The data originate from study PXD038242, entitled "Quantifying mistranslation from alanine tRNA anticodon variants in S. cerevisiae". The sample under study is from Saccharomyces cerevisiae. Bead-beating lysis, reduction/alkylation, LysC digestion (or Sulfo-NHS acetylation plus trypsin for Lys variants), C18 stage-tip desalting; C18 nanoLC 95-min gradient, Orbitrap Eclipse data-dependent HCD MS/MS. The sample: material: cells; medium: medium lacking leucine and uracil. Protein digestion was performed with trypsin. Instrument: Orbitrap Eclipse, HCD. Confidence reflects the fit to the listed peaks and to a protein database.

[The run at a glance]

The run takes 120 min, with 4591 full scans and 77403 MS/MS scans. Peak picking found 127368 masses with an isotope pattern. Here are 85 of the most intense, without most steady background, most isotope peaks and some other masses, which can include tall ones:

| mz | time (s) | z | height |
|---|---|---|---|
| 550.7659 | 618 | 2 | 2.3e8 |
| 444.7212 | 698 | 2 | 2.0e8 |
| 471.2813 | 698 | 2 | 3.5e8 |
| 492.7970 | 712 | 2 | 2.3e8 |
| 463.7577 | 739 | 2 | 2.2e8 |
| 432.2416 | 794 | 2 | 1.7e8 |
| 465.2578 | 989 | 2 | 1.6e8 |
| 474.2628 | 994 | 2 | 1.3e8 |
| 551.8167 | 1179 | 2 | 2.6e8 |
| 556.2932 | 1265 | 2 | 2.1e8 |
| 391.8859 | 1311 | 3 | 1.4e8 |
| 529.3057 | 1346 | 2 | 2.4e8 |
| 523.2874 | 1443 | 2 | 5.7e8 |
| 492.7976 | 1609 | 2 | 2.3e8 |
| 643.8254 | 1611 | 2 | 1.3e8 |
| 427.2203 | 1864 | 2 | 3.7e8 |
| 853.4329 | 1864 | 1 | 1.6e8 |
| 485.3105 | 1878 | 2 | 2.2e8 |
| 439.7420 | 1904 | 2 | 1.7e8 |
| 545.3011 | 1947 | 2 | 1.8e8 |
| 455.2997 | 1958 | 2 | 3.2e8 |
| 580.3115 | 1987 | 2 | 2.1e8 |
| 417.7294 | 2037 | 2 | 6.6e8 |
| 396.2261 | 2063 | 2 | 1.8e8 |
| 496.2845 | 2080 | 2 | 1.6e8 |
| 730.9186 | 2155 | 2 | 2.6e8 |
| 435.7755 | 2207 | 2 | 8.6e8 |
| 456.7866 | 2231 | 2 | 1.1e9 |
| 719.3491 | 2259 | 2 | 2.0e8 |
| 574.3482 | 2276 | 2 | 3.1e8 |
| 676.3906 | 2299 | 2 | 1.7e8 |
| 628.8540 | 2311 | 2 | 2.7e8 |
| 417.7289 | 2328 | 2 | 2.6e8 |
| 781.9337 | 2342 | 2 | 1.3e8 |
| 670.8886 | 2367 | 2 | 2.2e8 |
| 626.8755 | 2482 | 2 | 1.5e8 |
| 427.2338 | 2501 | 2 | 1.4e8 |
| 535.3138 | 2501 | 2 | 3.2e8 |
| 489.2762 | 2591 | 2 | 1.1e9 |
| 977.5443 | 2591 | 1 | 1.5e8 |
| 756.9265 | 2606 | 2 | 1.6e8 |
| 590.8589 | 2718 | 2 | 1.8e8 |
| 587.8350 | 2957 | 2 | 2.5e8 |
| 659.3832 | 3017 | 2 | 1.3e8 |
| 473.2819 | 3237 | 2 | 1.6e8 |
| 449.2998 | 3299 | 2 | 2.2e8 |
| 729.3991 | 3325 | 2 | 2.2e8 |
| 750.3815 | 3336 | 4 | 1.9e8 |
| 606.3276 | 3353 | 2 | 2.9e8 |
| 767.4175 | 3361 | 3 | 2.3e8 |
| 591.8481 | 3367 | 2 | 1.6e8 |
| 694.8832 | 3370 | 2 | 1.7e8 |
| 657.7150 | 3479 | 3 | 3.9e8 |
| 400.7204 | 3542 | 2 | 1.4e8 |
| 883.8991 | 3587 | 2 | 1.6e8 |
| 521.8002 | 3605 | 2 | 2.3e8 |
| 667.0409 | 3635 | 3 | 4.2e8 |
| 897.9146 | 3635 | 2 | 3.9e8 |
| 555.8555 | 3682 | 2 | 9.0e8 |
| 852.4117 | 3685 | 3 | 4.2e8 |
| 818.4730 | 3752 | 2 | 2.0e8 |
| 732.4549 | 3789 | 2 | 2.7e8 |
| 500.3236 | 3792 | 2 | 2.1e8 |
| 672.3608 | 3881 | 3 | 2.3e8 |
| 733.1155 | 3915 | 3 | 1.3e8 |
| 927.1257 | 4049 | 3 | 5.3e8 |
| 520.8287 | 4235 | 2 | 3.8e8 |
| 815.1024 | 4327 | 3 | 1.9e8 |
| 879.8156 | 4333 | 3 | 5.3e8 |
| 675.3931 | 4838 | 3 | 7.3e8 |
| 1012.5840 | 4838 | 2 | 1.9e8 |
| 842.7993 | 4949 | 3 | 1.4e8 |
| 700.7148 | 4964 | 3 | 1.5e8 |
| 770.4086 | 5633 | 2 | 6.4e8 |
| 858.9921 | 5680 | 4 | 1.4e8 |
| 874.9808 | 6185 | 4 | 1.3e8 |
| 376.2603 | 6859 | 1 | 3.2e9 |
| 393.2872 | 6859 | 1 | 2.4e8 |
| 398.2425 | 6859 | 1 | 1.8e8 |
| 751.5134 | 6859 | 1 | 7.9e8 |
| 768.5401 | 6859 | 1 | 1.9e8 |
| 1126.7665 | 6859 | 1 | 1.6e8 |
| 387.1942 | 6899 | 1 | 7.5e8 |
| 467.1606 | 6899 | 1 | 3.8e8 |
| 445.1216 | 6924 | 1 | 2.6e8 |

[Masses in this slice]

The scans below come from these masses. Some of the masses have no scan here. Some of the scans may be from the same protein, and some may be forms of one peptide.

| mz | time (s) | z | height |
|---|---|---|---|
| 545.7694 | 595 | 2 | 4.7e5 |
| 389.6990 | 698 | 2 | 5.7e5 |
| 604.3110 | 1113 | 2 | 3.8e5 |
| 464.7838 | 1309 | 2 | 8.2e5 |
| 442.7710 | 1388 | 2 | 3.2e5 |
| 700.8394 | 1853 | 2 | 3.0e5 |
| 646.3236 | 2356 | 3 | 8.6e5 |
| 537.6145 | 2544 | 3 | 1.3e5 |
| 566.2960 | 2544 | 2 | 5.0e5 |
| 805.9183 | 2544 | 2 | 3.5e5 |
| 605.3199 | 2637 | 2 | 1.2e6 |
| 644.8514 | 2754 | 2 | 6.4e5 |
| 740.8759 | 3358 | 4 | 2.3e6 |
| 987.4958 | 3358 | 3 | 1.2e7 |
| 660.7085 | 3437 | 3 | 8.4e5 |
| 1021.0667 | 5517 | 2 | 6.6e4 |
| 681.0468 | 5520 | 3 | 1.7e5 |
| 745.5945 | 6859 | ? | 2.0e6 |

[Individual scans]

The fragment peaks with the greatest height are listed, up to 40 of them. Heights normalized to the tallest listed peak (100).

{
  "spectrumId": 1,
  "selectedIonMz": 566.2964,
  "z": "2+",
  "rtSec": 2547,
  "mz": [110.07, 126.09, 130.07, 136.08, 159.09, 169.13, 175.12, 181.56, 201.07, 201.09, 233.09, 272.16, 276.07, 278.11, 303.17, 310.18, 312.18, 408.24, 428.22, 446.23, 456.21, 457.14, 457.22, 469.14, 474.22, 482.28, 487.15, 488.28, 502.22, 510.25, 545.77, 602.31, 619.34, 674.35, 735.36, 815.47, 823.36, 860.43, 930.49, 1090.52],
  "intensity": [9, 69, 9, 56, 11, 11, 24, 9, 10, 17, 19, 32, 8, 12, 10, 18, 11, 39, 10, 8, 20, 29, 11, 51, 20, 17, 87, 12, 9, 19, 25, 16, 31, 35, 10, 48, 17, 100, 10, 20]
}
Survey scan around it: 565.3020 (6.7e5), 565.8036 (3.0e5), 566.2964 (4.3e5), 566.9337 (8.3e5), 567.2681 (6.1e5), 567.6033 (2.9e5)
Assignments: 175.12: y1, 488.28: y4, 674.35: y6, 860.43: y7, 272.16: b2, 126.09: imm K(ac)-NH3, 159.09: imm W
Interpretation: TK(ac)WADEALR
Certainty: almost certain, 99%

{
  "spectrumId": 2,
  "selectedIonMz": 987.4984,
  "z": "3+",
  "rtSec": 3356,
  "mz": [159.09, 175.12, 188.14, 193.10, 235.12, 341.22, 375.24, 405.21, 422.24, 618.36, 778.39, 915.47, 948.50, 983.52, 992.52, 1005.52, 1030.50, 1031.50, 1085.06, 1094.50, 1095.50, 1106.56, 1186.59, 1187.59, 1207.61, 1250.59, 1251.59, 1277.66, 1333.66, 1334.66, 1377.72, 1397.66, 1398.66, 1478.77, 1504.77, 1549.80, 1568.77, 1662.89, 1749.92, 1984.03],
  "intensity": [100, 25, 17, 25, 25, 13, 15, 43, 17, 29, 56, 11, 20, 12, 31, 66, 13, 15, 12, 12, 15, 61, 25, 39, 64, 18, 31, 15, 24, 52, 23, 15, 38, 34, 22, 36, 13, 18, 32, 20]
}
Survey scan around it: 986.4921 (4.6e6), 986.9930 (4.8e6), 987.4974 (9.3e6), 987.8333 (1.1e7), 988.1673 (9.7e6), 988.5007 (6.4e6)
Assignments: 175.12: y1, 375.24: y3, 618.36: y6, 778.39: y7, 948.50: y8, 1005.52: y9, 1106.56: y10, 1207.61: y11, 1377.72: y12, 1478.77: y13, 1549.80: y14, 1662.89: y15, 1749.92: y16, 1984.03: y18, 992.52: y18++, 1085.06: y20++, 1277.66: y24++, 983.52: y18-H2O++, 193.10: a2, 235.12: int(PH), 159.09: imm W
Interpretation: GYWGTNLGQPHSLATK(ac)TTGK(ac)C(cam)GSVTVR
Certainty: highly likely, 90%

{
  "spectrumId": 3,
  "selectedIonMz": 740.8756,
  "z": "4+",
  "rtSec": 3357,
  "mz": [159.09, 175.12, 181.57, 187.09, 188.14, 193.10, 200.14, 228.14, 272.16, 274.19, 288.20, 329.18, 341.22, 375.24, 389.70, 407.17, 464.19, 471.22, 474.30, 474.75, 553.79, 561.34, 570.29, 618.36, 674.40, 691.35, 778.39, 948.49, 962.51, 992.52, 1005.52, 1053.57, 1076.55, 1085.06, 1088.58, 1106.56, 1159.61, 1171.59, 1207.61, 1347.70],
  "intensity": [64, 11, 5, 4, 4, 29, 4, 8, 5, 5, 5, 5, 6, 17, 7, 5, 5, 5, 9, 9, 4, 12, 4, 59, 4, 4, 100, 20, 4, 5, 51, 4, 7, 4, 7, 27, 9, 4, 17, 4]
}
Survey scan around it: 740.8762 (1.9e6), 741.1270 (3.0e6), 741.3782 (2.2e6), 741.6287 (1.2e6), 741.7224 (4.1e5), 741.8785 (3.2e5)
The same neutral mass as scan 2, in a different charge state and at about the same time. The peaks in common include scan 2's y6, y7, y8, y9, y10, y11, y18++ and y20++.
Assignments: 175.12: y1, 274.19: y2, 375.24: y3, 474.30: y4, 561.34: y5, 618.36: y6, 778.39: y7, 389.70: y7++, 948.49: y8, 474.75: y8++, 1005.52: y9, 1106.56: y10, 553.79: y10++, 1207.61: y11, 992.52: y18++, 1085.06: y20++, 407.17: b3, 464.19: b4, 1076.55: y20-NH3++, 193.10: a2, 200.14: int(NL-CO), 228.14: int(NL), 272.16: int(TK(ac)), 329.18: int(TNL), 159.09: imm W
Interpretation: GYWGTNLGQPHSLATK(ac)TTGK(ac)C(cam)GSVTVR
Certainty: highly likely, 90%

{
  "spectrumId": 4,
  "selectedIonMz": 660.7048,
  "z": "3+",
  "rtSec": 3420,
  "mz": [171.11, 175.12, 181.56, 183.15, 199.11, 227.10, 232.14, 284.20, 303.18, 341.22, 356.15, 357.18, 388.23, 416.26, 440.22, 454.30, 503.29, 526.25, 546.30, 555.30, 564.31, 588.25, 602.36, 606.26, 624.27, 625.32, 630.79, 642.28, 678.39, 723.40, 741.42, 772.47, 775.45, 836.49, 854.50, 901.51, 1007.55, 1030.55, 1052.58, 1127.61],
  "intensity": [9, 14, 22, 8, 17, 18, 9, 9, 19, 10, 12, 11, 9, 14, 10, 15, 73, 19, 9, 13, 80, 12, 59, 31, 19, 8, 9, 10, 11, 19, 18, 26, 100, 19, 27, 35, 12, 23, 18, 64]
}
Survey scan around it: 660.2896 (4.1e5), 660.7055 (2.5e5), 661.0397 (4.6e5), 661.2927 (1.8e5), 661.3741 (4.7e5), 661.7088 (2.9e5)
Assignments: 175.12: y1, 678.39: y5, 775.45: y6, 388.23: y6++, 199.11: b2, 171.11: a2
Interpretation: TPPPVAVSTANK(ac)PIYINR
Certainty: about even, 60%
Lower-ranked matches: anything else, about even, 40%

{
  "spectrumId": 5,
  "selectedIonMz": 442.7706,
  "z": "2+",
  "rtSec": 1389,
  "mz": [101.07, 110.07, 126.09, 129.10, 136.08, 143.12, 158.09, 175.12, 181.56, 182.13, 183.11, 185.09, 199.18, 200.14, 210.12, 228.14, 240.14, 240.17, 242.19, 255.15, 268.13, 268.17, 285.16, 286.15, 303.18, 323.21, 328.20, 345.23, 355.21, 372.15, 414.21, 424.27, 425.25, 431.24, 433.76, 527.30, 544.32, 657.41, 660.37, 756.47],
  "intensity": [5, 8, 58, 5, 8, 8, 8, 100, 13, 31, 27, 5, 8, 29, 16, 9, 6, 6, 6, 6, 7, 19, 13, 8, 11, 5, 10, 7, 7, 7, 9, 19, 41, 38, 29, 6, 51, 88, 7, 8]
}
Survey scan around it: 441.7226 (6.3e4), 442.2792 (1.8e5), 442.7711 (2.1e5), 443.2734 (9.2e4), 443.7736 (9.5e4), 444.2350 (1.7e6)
Assignments: 175.12: y1, 303.18: y2, 431.24: y3, 544.32: y4, 657.41: y5, 756.47: y6, 228.14: b2, 158.09: y1-NH3, 286.15: y2-NH3, 414.21: y3-NH3, 527.30: y4-NH3, 210.12: b2-H2O, 323.21: b3-H2O, 101.07: a1, 200.14: a2, 433.76: parent-H2O++
Interpretation: QVLLQQR
Certainty: almost certain, 99%

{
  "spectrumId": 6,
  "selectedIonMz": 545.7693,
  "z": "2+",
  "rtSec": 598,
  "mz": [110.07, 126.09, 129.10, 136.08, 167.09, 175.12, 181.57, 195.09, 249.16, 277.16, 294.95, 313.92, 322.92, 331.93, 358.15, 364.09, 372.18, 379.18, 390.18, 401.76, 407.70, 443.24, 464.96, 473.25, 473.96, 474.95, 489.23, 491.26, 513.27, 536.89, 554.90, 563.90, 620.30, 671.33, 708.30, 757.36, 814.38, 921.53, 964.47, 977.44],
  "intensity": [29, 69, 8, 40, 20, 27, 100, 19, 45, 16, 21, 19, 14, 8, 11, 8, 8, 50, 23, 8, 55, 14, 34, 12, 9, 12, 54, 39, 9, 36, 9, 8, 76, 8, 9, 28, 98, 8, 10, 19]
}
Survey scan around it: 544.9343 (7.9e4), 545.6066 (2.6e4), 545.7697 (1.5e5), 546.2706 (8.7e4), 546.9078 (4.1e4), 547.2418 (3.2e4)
Assignments: 175.12: y1, 491.26: y4, 620.30: y5, 757.36: y6, 379.18: y6++, 814.38: y7, 407.70: y7++, 977.44: y8, 489.23: y8++, 277.16: b2, 473.25: y4-H2O, 249.16: a2, 167.09: int(GH-CO), 195.09: int(GH), 358.15: int(YGH), 110.07: imm H, 136.08: imm Y
Interpretation: LYGHESTQR
Certainty: almost certain, 99%

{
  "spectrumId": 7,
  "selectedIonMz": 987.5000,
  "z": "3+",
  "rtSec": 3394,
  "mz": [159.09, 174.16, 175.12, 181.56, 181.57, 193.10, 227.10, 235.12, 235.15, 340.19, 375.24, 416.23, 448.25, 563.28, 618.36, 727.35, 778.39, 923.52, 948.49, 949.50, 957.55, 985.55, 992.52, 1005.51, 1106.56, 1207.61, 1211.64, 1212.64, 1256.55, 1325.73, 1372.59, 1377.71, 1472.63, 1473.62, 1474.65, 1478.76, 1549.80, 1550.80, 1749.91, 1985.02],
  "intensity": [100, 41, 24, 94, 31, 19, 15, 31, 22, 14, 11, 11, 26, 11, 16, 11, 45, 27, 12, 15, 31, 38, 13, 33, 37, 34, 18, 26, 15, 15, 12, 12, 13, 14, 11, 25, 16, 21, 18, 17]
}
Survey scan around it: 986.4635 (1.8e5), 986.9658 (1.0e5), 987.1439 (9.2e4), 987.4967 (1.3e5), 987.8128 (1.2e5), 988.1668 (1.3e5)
The same precursor as scan 2. The peaks in common include scan 2's y9, y10, y11, y12, y13, y14, y16 and y18++.
Assignments: 175.12: y1, 375.24: y3, 618.36: y6, 778.39: y7, 948.49: y8, 1005.51: y9, 1106.56: y10, 1207.61: y11, 1377.71: y12, 1478.76: y13, 1549.80: y14, 1749.91: y16, 992.52: y18++, 193.10: a2, 235.12: int(PH), 159.09: imm W, 1550.80: y14 isotope
Interpretation: GYWGTNLGQPHSLATK(ac)TTGK(ac)C(cam)GSVTVR
Certainty: highly likely, 90%

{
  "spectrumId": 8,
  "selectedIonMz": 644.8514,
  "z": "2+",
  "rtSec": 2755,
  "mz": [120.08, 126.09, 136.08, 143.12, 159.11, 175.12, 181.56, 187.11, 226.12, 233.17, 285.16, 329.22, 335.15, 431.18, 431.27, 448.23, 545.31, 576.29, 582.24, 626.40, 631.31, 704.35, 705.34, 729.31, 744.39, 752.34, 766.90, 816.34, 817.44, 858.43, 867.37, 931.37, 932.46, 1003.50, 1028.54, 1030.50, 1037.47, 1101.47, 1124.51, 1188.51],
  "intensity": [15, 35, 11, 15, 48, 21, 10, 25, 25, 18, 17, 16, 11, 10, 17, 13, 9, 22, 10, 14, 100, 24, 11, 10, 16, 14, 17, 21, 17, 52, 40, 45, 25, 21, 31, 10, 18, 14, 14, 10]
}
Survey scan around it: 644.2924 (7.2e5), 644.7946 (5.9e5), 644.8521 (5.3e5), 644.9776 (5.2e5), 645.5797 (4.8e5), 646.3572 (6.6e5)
Assignments: 175.12: y1, 631.31: y5, 744.39: y6, 858.43: y7, 1028.54: y8, 431.27: b3, 545.31: b4, 233.17: a2, 120.08: imm F, 126.09: imm K(ac)-NH3, 143.12: imm K(ac)
Interpretation: LFK(ac)NIPTEER
Certainty: almost certain, 99%

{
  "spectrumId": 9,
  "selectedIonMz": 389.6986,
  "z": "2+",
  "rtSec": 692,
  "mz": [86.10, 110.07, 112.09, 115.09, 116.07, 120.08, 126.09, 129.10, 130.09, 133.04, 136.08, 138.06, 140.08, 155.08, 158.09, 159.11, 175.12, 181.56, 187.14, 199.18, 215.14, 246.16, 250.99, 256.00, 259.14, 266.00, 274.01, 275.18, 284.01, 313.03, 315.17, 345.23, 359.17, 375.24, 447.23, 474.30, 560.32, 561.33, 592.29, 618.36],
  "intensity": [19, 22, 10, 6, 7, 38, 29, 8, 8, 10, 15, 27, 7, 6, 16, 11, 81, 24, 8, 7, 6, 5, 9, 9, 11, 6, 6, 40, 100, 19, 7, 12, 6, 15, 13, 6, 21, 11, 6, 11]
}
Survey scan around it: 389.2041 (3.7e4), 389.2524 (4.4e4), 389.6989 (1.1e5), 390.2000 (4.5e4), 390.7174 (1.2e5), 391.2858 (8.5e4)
Against scan 3, this peptide measures about 2182.09 Da lighter. Shared peaks include scan 3's y1, y3, y4, y5 and y6.
Assignments: 175.12: y1, 375.24: y3, 474.30: y4, 561.33: y5, 618.36: y6, 158.09: y1-NH3, 133.04: a1, 112.09: imm R-NH3
Interpretation: C(cam)GSVTVR
Certainty: almost certain, 99%

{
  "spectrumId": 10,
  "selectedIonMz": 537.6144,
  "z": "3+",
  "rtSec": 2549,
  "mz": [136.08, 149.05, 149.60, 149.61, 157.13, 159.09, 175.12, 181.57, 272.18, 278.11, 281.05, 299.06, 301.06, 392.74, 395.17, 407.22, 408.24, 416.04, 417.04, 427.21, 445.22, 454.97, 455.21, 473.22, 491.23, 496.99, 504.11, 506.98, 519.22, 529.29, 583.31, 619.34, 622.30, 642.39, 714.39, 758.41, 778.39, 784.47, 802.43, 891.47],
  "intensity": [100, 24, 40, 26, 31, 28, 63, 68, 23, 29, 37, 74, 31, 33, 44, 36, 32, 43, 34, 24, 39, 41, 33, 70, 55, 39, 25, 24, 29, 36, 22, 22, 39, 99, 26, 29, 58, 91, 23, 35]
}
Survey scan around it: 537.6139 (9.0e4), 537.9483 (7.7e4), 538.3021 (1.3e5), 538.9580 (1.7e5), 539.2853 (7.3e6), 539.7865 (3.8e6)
Assignments: 175.12: y1, 642.39: y5, 802.43: y6, 583.31: b5
Interpretation: ISK(ac)PDPEC(cam)PSK(ac)LR
Certainty: less likely, 30%
Lower-ranked matches: anything else, more likely than not, 70%

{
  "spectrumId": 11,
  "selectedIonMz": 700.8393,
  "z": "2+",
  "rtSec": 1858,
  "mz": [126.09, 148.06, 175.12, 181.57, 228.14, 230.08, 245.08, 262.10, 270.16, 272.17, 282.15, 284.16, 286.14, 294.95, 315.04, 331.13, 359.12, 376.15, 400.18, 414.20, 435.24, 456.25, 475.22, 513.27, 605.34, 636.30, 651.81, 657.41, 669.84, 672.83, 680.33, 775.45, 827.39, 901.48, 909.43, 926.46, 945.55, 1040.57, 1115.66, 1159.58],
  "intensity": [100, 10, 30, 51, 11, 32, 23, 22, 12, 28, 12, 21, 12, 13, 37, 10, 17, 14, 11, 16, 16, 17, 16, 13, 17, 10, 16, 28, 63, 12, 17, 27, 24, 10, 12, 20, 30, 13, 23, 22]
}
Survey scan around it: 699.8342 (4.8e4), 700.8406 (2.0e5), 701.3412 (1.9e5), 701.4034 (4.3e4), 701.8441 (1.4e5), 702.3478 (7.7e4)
Assignments: 148.06: y1, 262.10: y2, 376.15: y4, 475.22: y5, 228.14: b2, 513.27: b4, 827.39: b7, 414.20: b7++, 926.46: b8, 245.08: y2-NH3, 359.12: y4-NH3, 909.43: b8-NH3, 400.18: int(NDK(ac)), 456.25: int(EQVV), 126.09: imm K(ac)-NH3
Interpretation: INDK(ac)GEQVVGGNE
Certainty: almost certain, 99%

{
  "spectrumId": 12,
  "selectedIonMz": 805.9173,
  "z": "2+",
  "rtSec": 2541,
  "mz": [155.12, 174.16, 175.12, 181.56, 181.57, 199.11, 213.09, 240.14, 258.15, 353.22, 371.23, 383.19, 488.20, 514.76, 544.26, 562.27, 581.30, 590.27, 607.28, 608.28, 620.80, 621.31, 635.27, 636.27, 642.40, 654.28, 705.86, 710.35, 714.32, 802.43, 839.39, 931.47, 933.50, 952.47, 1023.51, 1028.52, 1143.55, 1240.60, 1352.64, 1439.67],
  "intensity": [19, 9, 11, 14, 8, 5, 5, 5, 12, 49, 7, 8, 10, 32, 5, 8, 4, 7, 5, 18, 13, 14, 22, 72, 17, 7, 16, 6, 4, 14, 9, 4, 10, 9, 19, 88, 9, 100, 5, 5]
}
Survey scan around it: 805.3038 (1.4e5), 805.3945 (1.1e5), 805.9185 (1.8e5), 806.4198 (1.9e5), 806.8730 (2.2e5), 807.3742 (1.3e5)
Assignments: 175.12: y1, 642.40: y5, 802.43: y6, 931.47: y7, 1028.52: y8, 514.76: y8++, 1143.55: y9, 1240.60: y10, 620.80: y10++, 705.86: y11++, 371.23: b3, 353.22: b3-H2O, 710.35: b12-NH3++, 213.09: int(PD), 240.14: int(SK(ac)-H2O), 258.15: int(SK(ac)), 383.19: int(K(ac)PD), 621.31: y10++ isotope
Interpretation: ISK(ac)PDPEC(cam)PSK(ac)LR
Certainty: highly likely, 90%

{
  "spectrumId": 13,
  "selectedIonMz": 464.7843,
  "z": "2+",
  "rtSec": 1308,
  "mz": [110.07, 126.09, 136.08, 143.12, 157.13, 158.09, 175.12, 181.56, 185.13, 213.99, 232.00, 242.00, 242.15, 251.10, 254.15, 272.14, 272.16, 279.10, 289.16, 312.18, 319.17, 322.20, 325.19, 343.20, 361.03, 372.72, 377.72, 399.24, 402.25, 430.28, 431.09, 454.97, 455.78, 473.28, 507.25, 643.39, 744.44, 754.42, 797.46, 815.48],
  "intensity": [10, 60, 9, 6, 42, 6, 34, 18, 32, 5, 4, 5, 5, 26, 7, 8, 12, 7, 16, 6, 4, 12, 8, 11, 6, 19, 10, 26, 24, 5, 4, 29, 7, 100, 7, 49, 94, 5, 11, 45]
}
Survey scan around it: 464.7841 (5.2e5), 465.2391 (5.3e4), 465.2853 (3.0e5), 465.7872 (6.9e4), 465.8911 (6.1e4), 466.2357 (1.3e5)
Assignments: 175.12: y1, 289.16: y2, 402.25: y3, 473.28: y4, 643.39: y5, 322.20: y5++, 744.44: y6, 372.72: y6++, 815.48: y7, 185.13: b2, 158.09: y1-NH3, 272.14: y2-NH3, 797.46: y7-H2O, 399.24: y7-H2O++, 157.13: a2, 455.78: parent-H2O++, 242.15: int(K(ac)A), 254.15: int(TK(ac)-H2O), 272.16: int(TK(ac)), 325.19: int(ATK(ac)-H2O), 343.20: int(ATK(ac)), 126.09: imm K(ac)-NH3, 143.12: imm K(ac)
Interpretation: LATK(ac)AINR
Certainty: almost certain, 99%

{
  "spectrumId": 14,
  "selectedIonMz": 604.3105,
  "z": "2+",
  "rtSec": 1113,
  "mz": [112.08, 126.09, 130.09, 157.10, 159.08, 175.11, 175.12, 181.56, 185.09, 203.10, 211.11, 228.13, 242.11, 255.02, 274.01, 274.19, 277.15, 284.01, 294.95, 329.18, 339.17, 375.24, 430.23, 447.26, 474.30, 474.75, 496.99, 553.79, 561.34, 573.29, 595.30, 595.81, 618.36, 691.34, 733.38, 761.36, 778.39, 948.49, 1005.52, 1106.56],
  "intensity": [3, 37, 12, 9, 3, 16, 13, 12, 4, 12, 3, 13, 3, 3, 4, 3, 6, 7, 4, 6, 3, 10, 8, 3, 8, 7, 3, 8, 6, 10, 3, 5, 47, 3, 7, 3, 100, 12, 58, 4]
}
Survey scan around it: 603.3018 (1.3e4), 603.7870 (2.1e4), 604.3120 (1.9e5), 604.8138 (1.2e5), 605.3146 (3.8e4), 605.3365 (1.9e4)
Against scan 3, the neutral mass is about 1752.87 Da lighter. The peaks in common include that scan's y5, y6, y7, y8, y8++, y9, y10 and y10++.
Assignments: 175.12: y1, 274.19: y2, 375.24: y3, 474.30: y4, 561.34: y5, 618.36: y6, 778.39: y7, 948.49: y8, 474.75: y8++, 1005.52: y9, 1106.56: y10, 553.79: y10++, 203.10: b2, 430.23: b4, 761.36: y7-NH3, 185.09: b2-H2O, 242.11: b3-H2O, 175.11: a2, 595.30: parent-H2O++, 159.08: int(TG), 228.13: int(GK(ac)), 329.18: int(TGK(ac)), 126.09: imm K(ac)-NH3
Interpretation: TTGK(ac)C(cam)GSVTVR
Certainty: almost certain, 99%

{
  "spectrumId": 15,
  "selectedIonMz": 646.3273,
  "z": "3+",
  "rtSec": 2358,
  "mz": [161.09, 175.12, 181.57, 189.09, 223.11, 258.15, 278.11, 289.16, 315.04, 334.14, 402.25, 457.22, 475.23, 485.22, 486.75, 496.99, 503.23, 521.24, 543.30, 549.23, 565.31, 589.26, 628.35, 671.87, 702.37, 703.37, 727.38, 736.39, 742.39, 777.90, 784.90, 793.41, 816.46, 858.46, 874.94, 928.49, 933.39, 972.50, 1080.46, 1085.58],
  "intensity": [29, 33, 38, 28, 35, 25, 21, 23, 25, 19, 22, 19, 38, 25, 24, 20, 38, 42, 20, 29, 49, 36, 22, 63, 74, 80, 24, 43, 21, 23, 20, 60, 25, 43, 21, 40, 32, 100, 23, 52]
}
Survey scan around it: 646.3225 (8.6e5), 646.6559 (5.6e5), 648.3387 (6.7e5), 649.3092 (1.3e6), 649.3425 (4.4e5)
Assignments: 175.12: y1, 289.16: y2, 402.25: y3, 565.31: y4, 702.37: y5, 858.46: y7, 972.50: y8, 486.75: y8++, 1085.58: y9, 543.30: y9++, 628.35: y10++, 671.87: y11++, 736.39: y12++, 793.41: y13++, 874.94: y14++, 189.09: b2, 727.38: y12-H2O++, 784.90: y13-NH3++, 334.14: b3-H2O, 161.09: a2, 258.15: int(SK(ac)), 278.11: int(YN), 457.22: int(GVHY)
Interpretation: TSYNESK(ac)INGVHYINR
Certainty: almost certain, 99%

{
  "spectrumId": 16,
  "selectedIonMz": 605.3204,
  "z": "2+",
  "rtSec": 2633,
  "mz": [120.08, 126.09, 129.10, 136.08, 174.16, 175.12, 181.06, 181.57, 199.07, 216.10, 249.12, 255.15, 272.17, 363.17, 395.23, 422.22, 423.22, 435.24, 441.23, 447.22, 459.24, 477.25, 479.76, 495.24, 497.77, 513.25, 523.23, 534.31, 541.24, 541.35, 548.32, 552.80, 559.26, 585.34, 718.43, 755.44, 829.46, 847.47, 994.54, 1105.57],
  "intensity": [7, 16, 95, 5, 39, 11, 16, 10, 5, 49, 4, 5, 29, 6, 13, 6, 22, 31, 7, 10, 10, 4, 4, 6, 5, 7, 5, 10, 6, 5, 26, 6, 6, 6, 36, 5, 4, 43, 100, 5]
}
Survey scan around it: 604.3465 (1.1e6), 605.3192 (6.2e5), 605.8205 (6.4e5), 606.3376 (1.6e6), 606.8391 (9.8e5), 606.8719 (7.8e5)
Assignments: 175.12: y1, 272.17: y2, 435.24: y3, 548.32: y4, 718.43: y5, 847.47: y6, 994.54: y7, 497.77: y7++, 216.10: b2, 363.17: b3, 255.15: y2-NH3, 829.46: y6-H2O, 1105.57: y8-NH3, 552.80: y8-H2O++, 199.07: b2-NH3, 447.22: int(FEK(ac)), 120.08: imm F, 126.09: imm K(ac)-NH3, 136.08: imm Y
Interpretation: SQFEK(ac)IYPR
Certainty: almost certain, 99%

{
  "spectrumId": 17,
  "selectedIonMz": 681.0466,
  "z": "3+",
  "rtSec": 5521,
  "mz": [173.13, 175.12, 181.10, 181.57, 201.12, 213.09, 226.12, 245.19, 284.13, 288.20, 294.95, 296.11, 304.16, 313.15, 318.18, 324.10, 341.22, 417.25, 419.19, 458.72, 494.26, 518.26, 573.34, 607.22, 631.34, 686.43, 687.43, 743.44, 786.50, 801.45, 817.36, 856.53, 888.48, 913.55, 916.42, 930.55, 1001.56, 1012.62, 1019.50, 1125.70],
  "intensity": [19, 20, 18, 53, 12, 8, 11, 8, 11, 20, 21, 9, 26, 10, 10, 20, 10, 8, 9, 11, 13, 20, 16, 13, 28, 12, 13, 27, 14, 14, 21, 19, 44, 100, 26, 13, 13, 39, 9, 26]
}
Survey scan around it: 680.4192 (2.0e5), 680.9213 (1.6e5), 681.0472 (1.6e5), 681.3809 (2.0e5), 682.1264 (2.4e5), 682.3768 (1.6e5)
Assignments: 175.12: y1, 288.20: y2, 573.34: y4, 743.44: y5, 856.53: y6, 913.55: y7, 1012.62: y8, 1125.70: y9, 324.10: b2, 607.22: b5, 817.36: b7, 916.42: b8, 296.11: a2, 213.09: int(PD), 284.13: int(PDA), 341.22: int(K(ac)K(ac)), 494.26: int(PDAPI)
Interpretation: YC(cam)PDAPIVLVGLK(ac)K(ac)DLR
Certainty: highly likely, 90%

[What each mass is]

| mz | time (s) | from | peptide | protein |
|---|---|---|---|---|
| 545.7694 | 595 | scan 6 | LYGHESTQR | UTP18 |
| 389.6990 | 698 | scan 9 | C(cam)GSVTVR | RPS2 |
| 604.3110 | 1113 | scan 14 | TTGK(ac)C(cam)GSVTVR | RPS2 |
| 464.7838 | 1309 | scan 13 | LATK(ac)AINR | ECM21 |
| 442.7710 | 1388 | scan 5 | QVLLQQR | TMA16 |
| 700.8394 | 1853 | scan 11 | INDK(ac)GEQVVGGNE | TMA16 |
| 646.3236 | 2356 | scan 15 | TSYNESK(ac)INGVHYINR | UTP18 |
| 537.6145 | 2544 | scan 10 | ISK(ac)PDPEC(cam)PSK(ac)LR (only a guess) | ECM21, if the peptide is right |
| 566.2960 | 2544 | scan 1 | TK(ac)WADEALR | RHO2 |
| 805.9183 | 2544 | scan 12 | ISK(ac)PDPEC(cam)PSK(ac)LR | ECM21 |
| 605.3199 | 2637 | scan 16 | SQFEK(ac)IYPR | UTP18 |
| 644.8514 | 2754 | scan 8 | LFK(ac)NIPTEER | ECM21 |
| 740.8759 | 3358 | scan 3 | GYWGTNLGQPHSLATK(ac)TTGK(ac)C(cam)GSVTVR | RPS2 |
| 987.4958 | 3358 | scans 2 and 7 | GYWGTNLGQPHSLATK(ac)TTGK(ac)C(cam)GSVTVR | RPS2 |
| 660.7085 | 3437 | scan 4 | TPPPVAVSTANK(ac)PIYINR (uncertain) | ECM21, if the peptide is right |
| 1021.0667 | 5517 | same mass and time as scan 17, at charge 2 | YC(cam)PDAPIVLVGLK(ac)K(ac)DLR | RHO2 |
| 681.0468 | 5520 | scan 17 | YC(cam)PDAPIVLVGLK(ac)K(ac)DLR | RHO2 |
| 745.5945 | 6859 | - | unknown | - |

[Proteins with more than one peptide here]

- Scans 1 and 17: 2 peptides of GTP-binding protein RHO2 (RHO2, P06781). These scans cover residues 99-124 of its 192 residues.
- Scans 2, 3, 7, 9 and 14: 3 peptides of Small ribosomal subunit protein uS5 (RPS2, P25443). These scans cover residues 142-168 of its 254 residues.
- Scans 5 and 11: 2 peptides of Translation machinery-associated protein 16 (TMA16, Q08687). These scans cover residues 116-122 and 166-178 of its 178 residues.
- Scans 6, 15 and 16: 3 peptides of U3 small nucleolar RNA-associated protein 18 (UTP18, P40362). These scans cover residues 148-163, 166-174 and 345-353 of its 594 residues.
- Scans 8, 12 and 13: 3 peptides of Protein ECM21 (ECM21, P38167). These scans cover residues 408-417, 475-482 and 849-861 of its 1117 residues. Scans 4 and 10 may belong here too.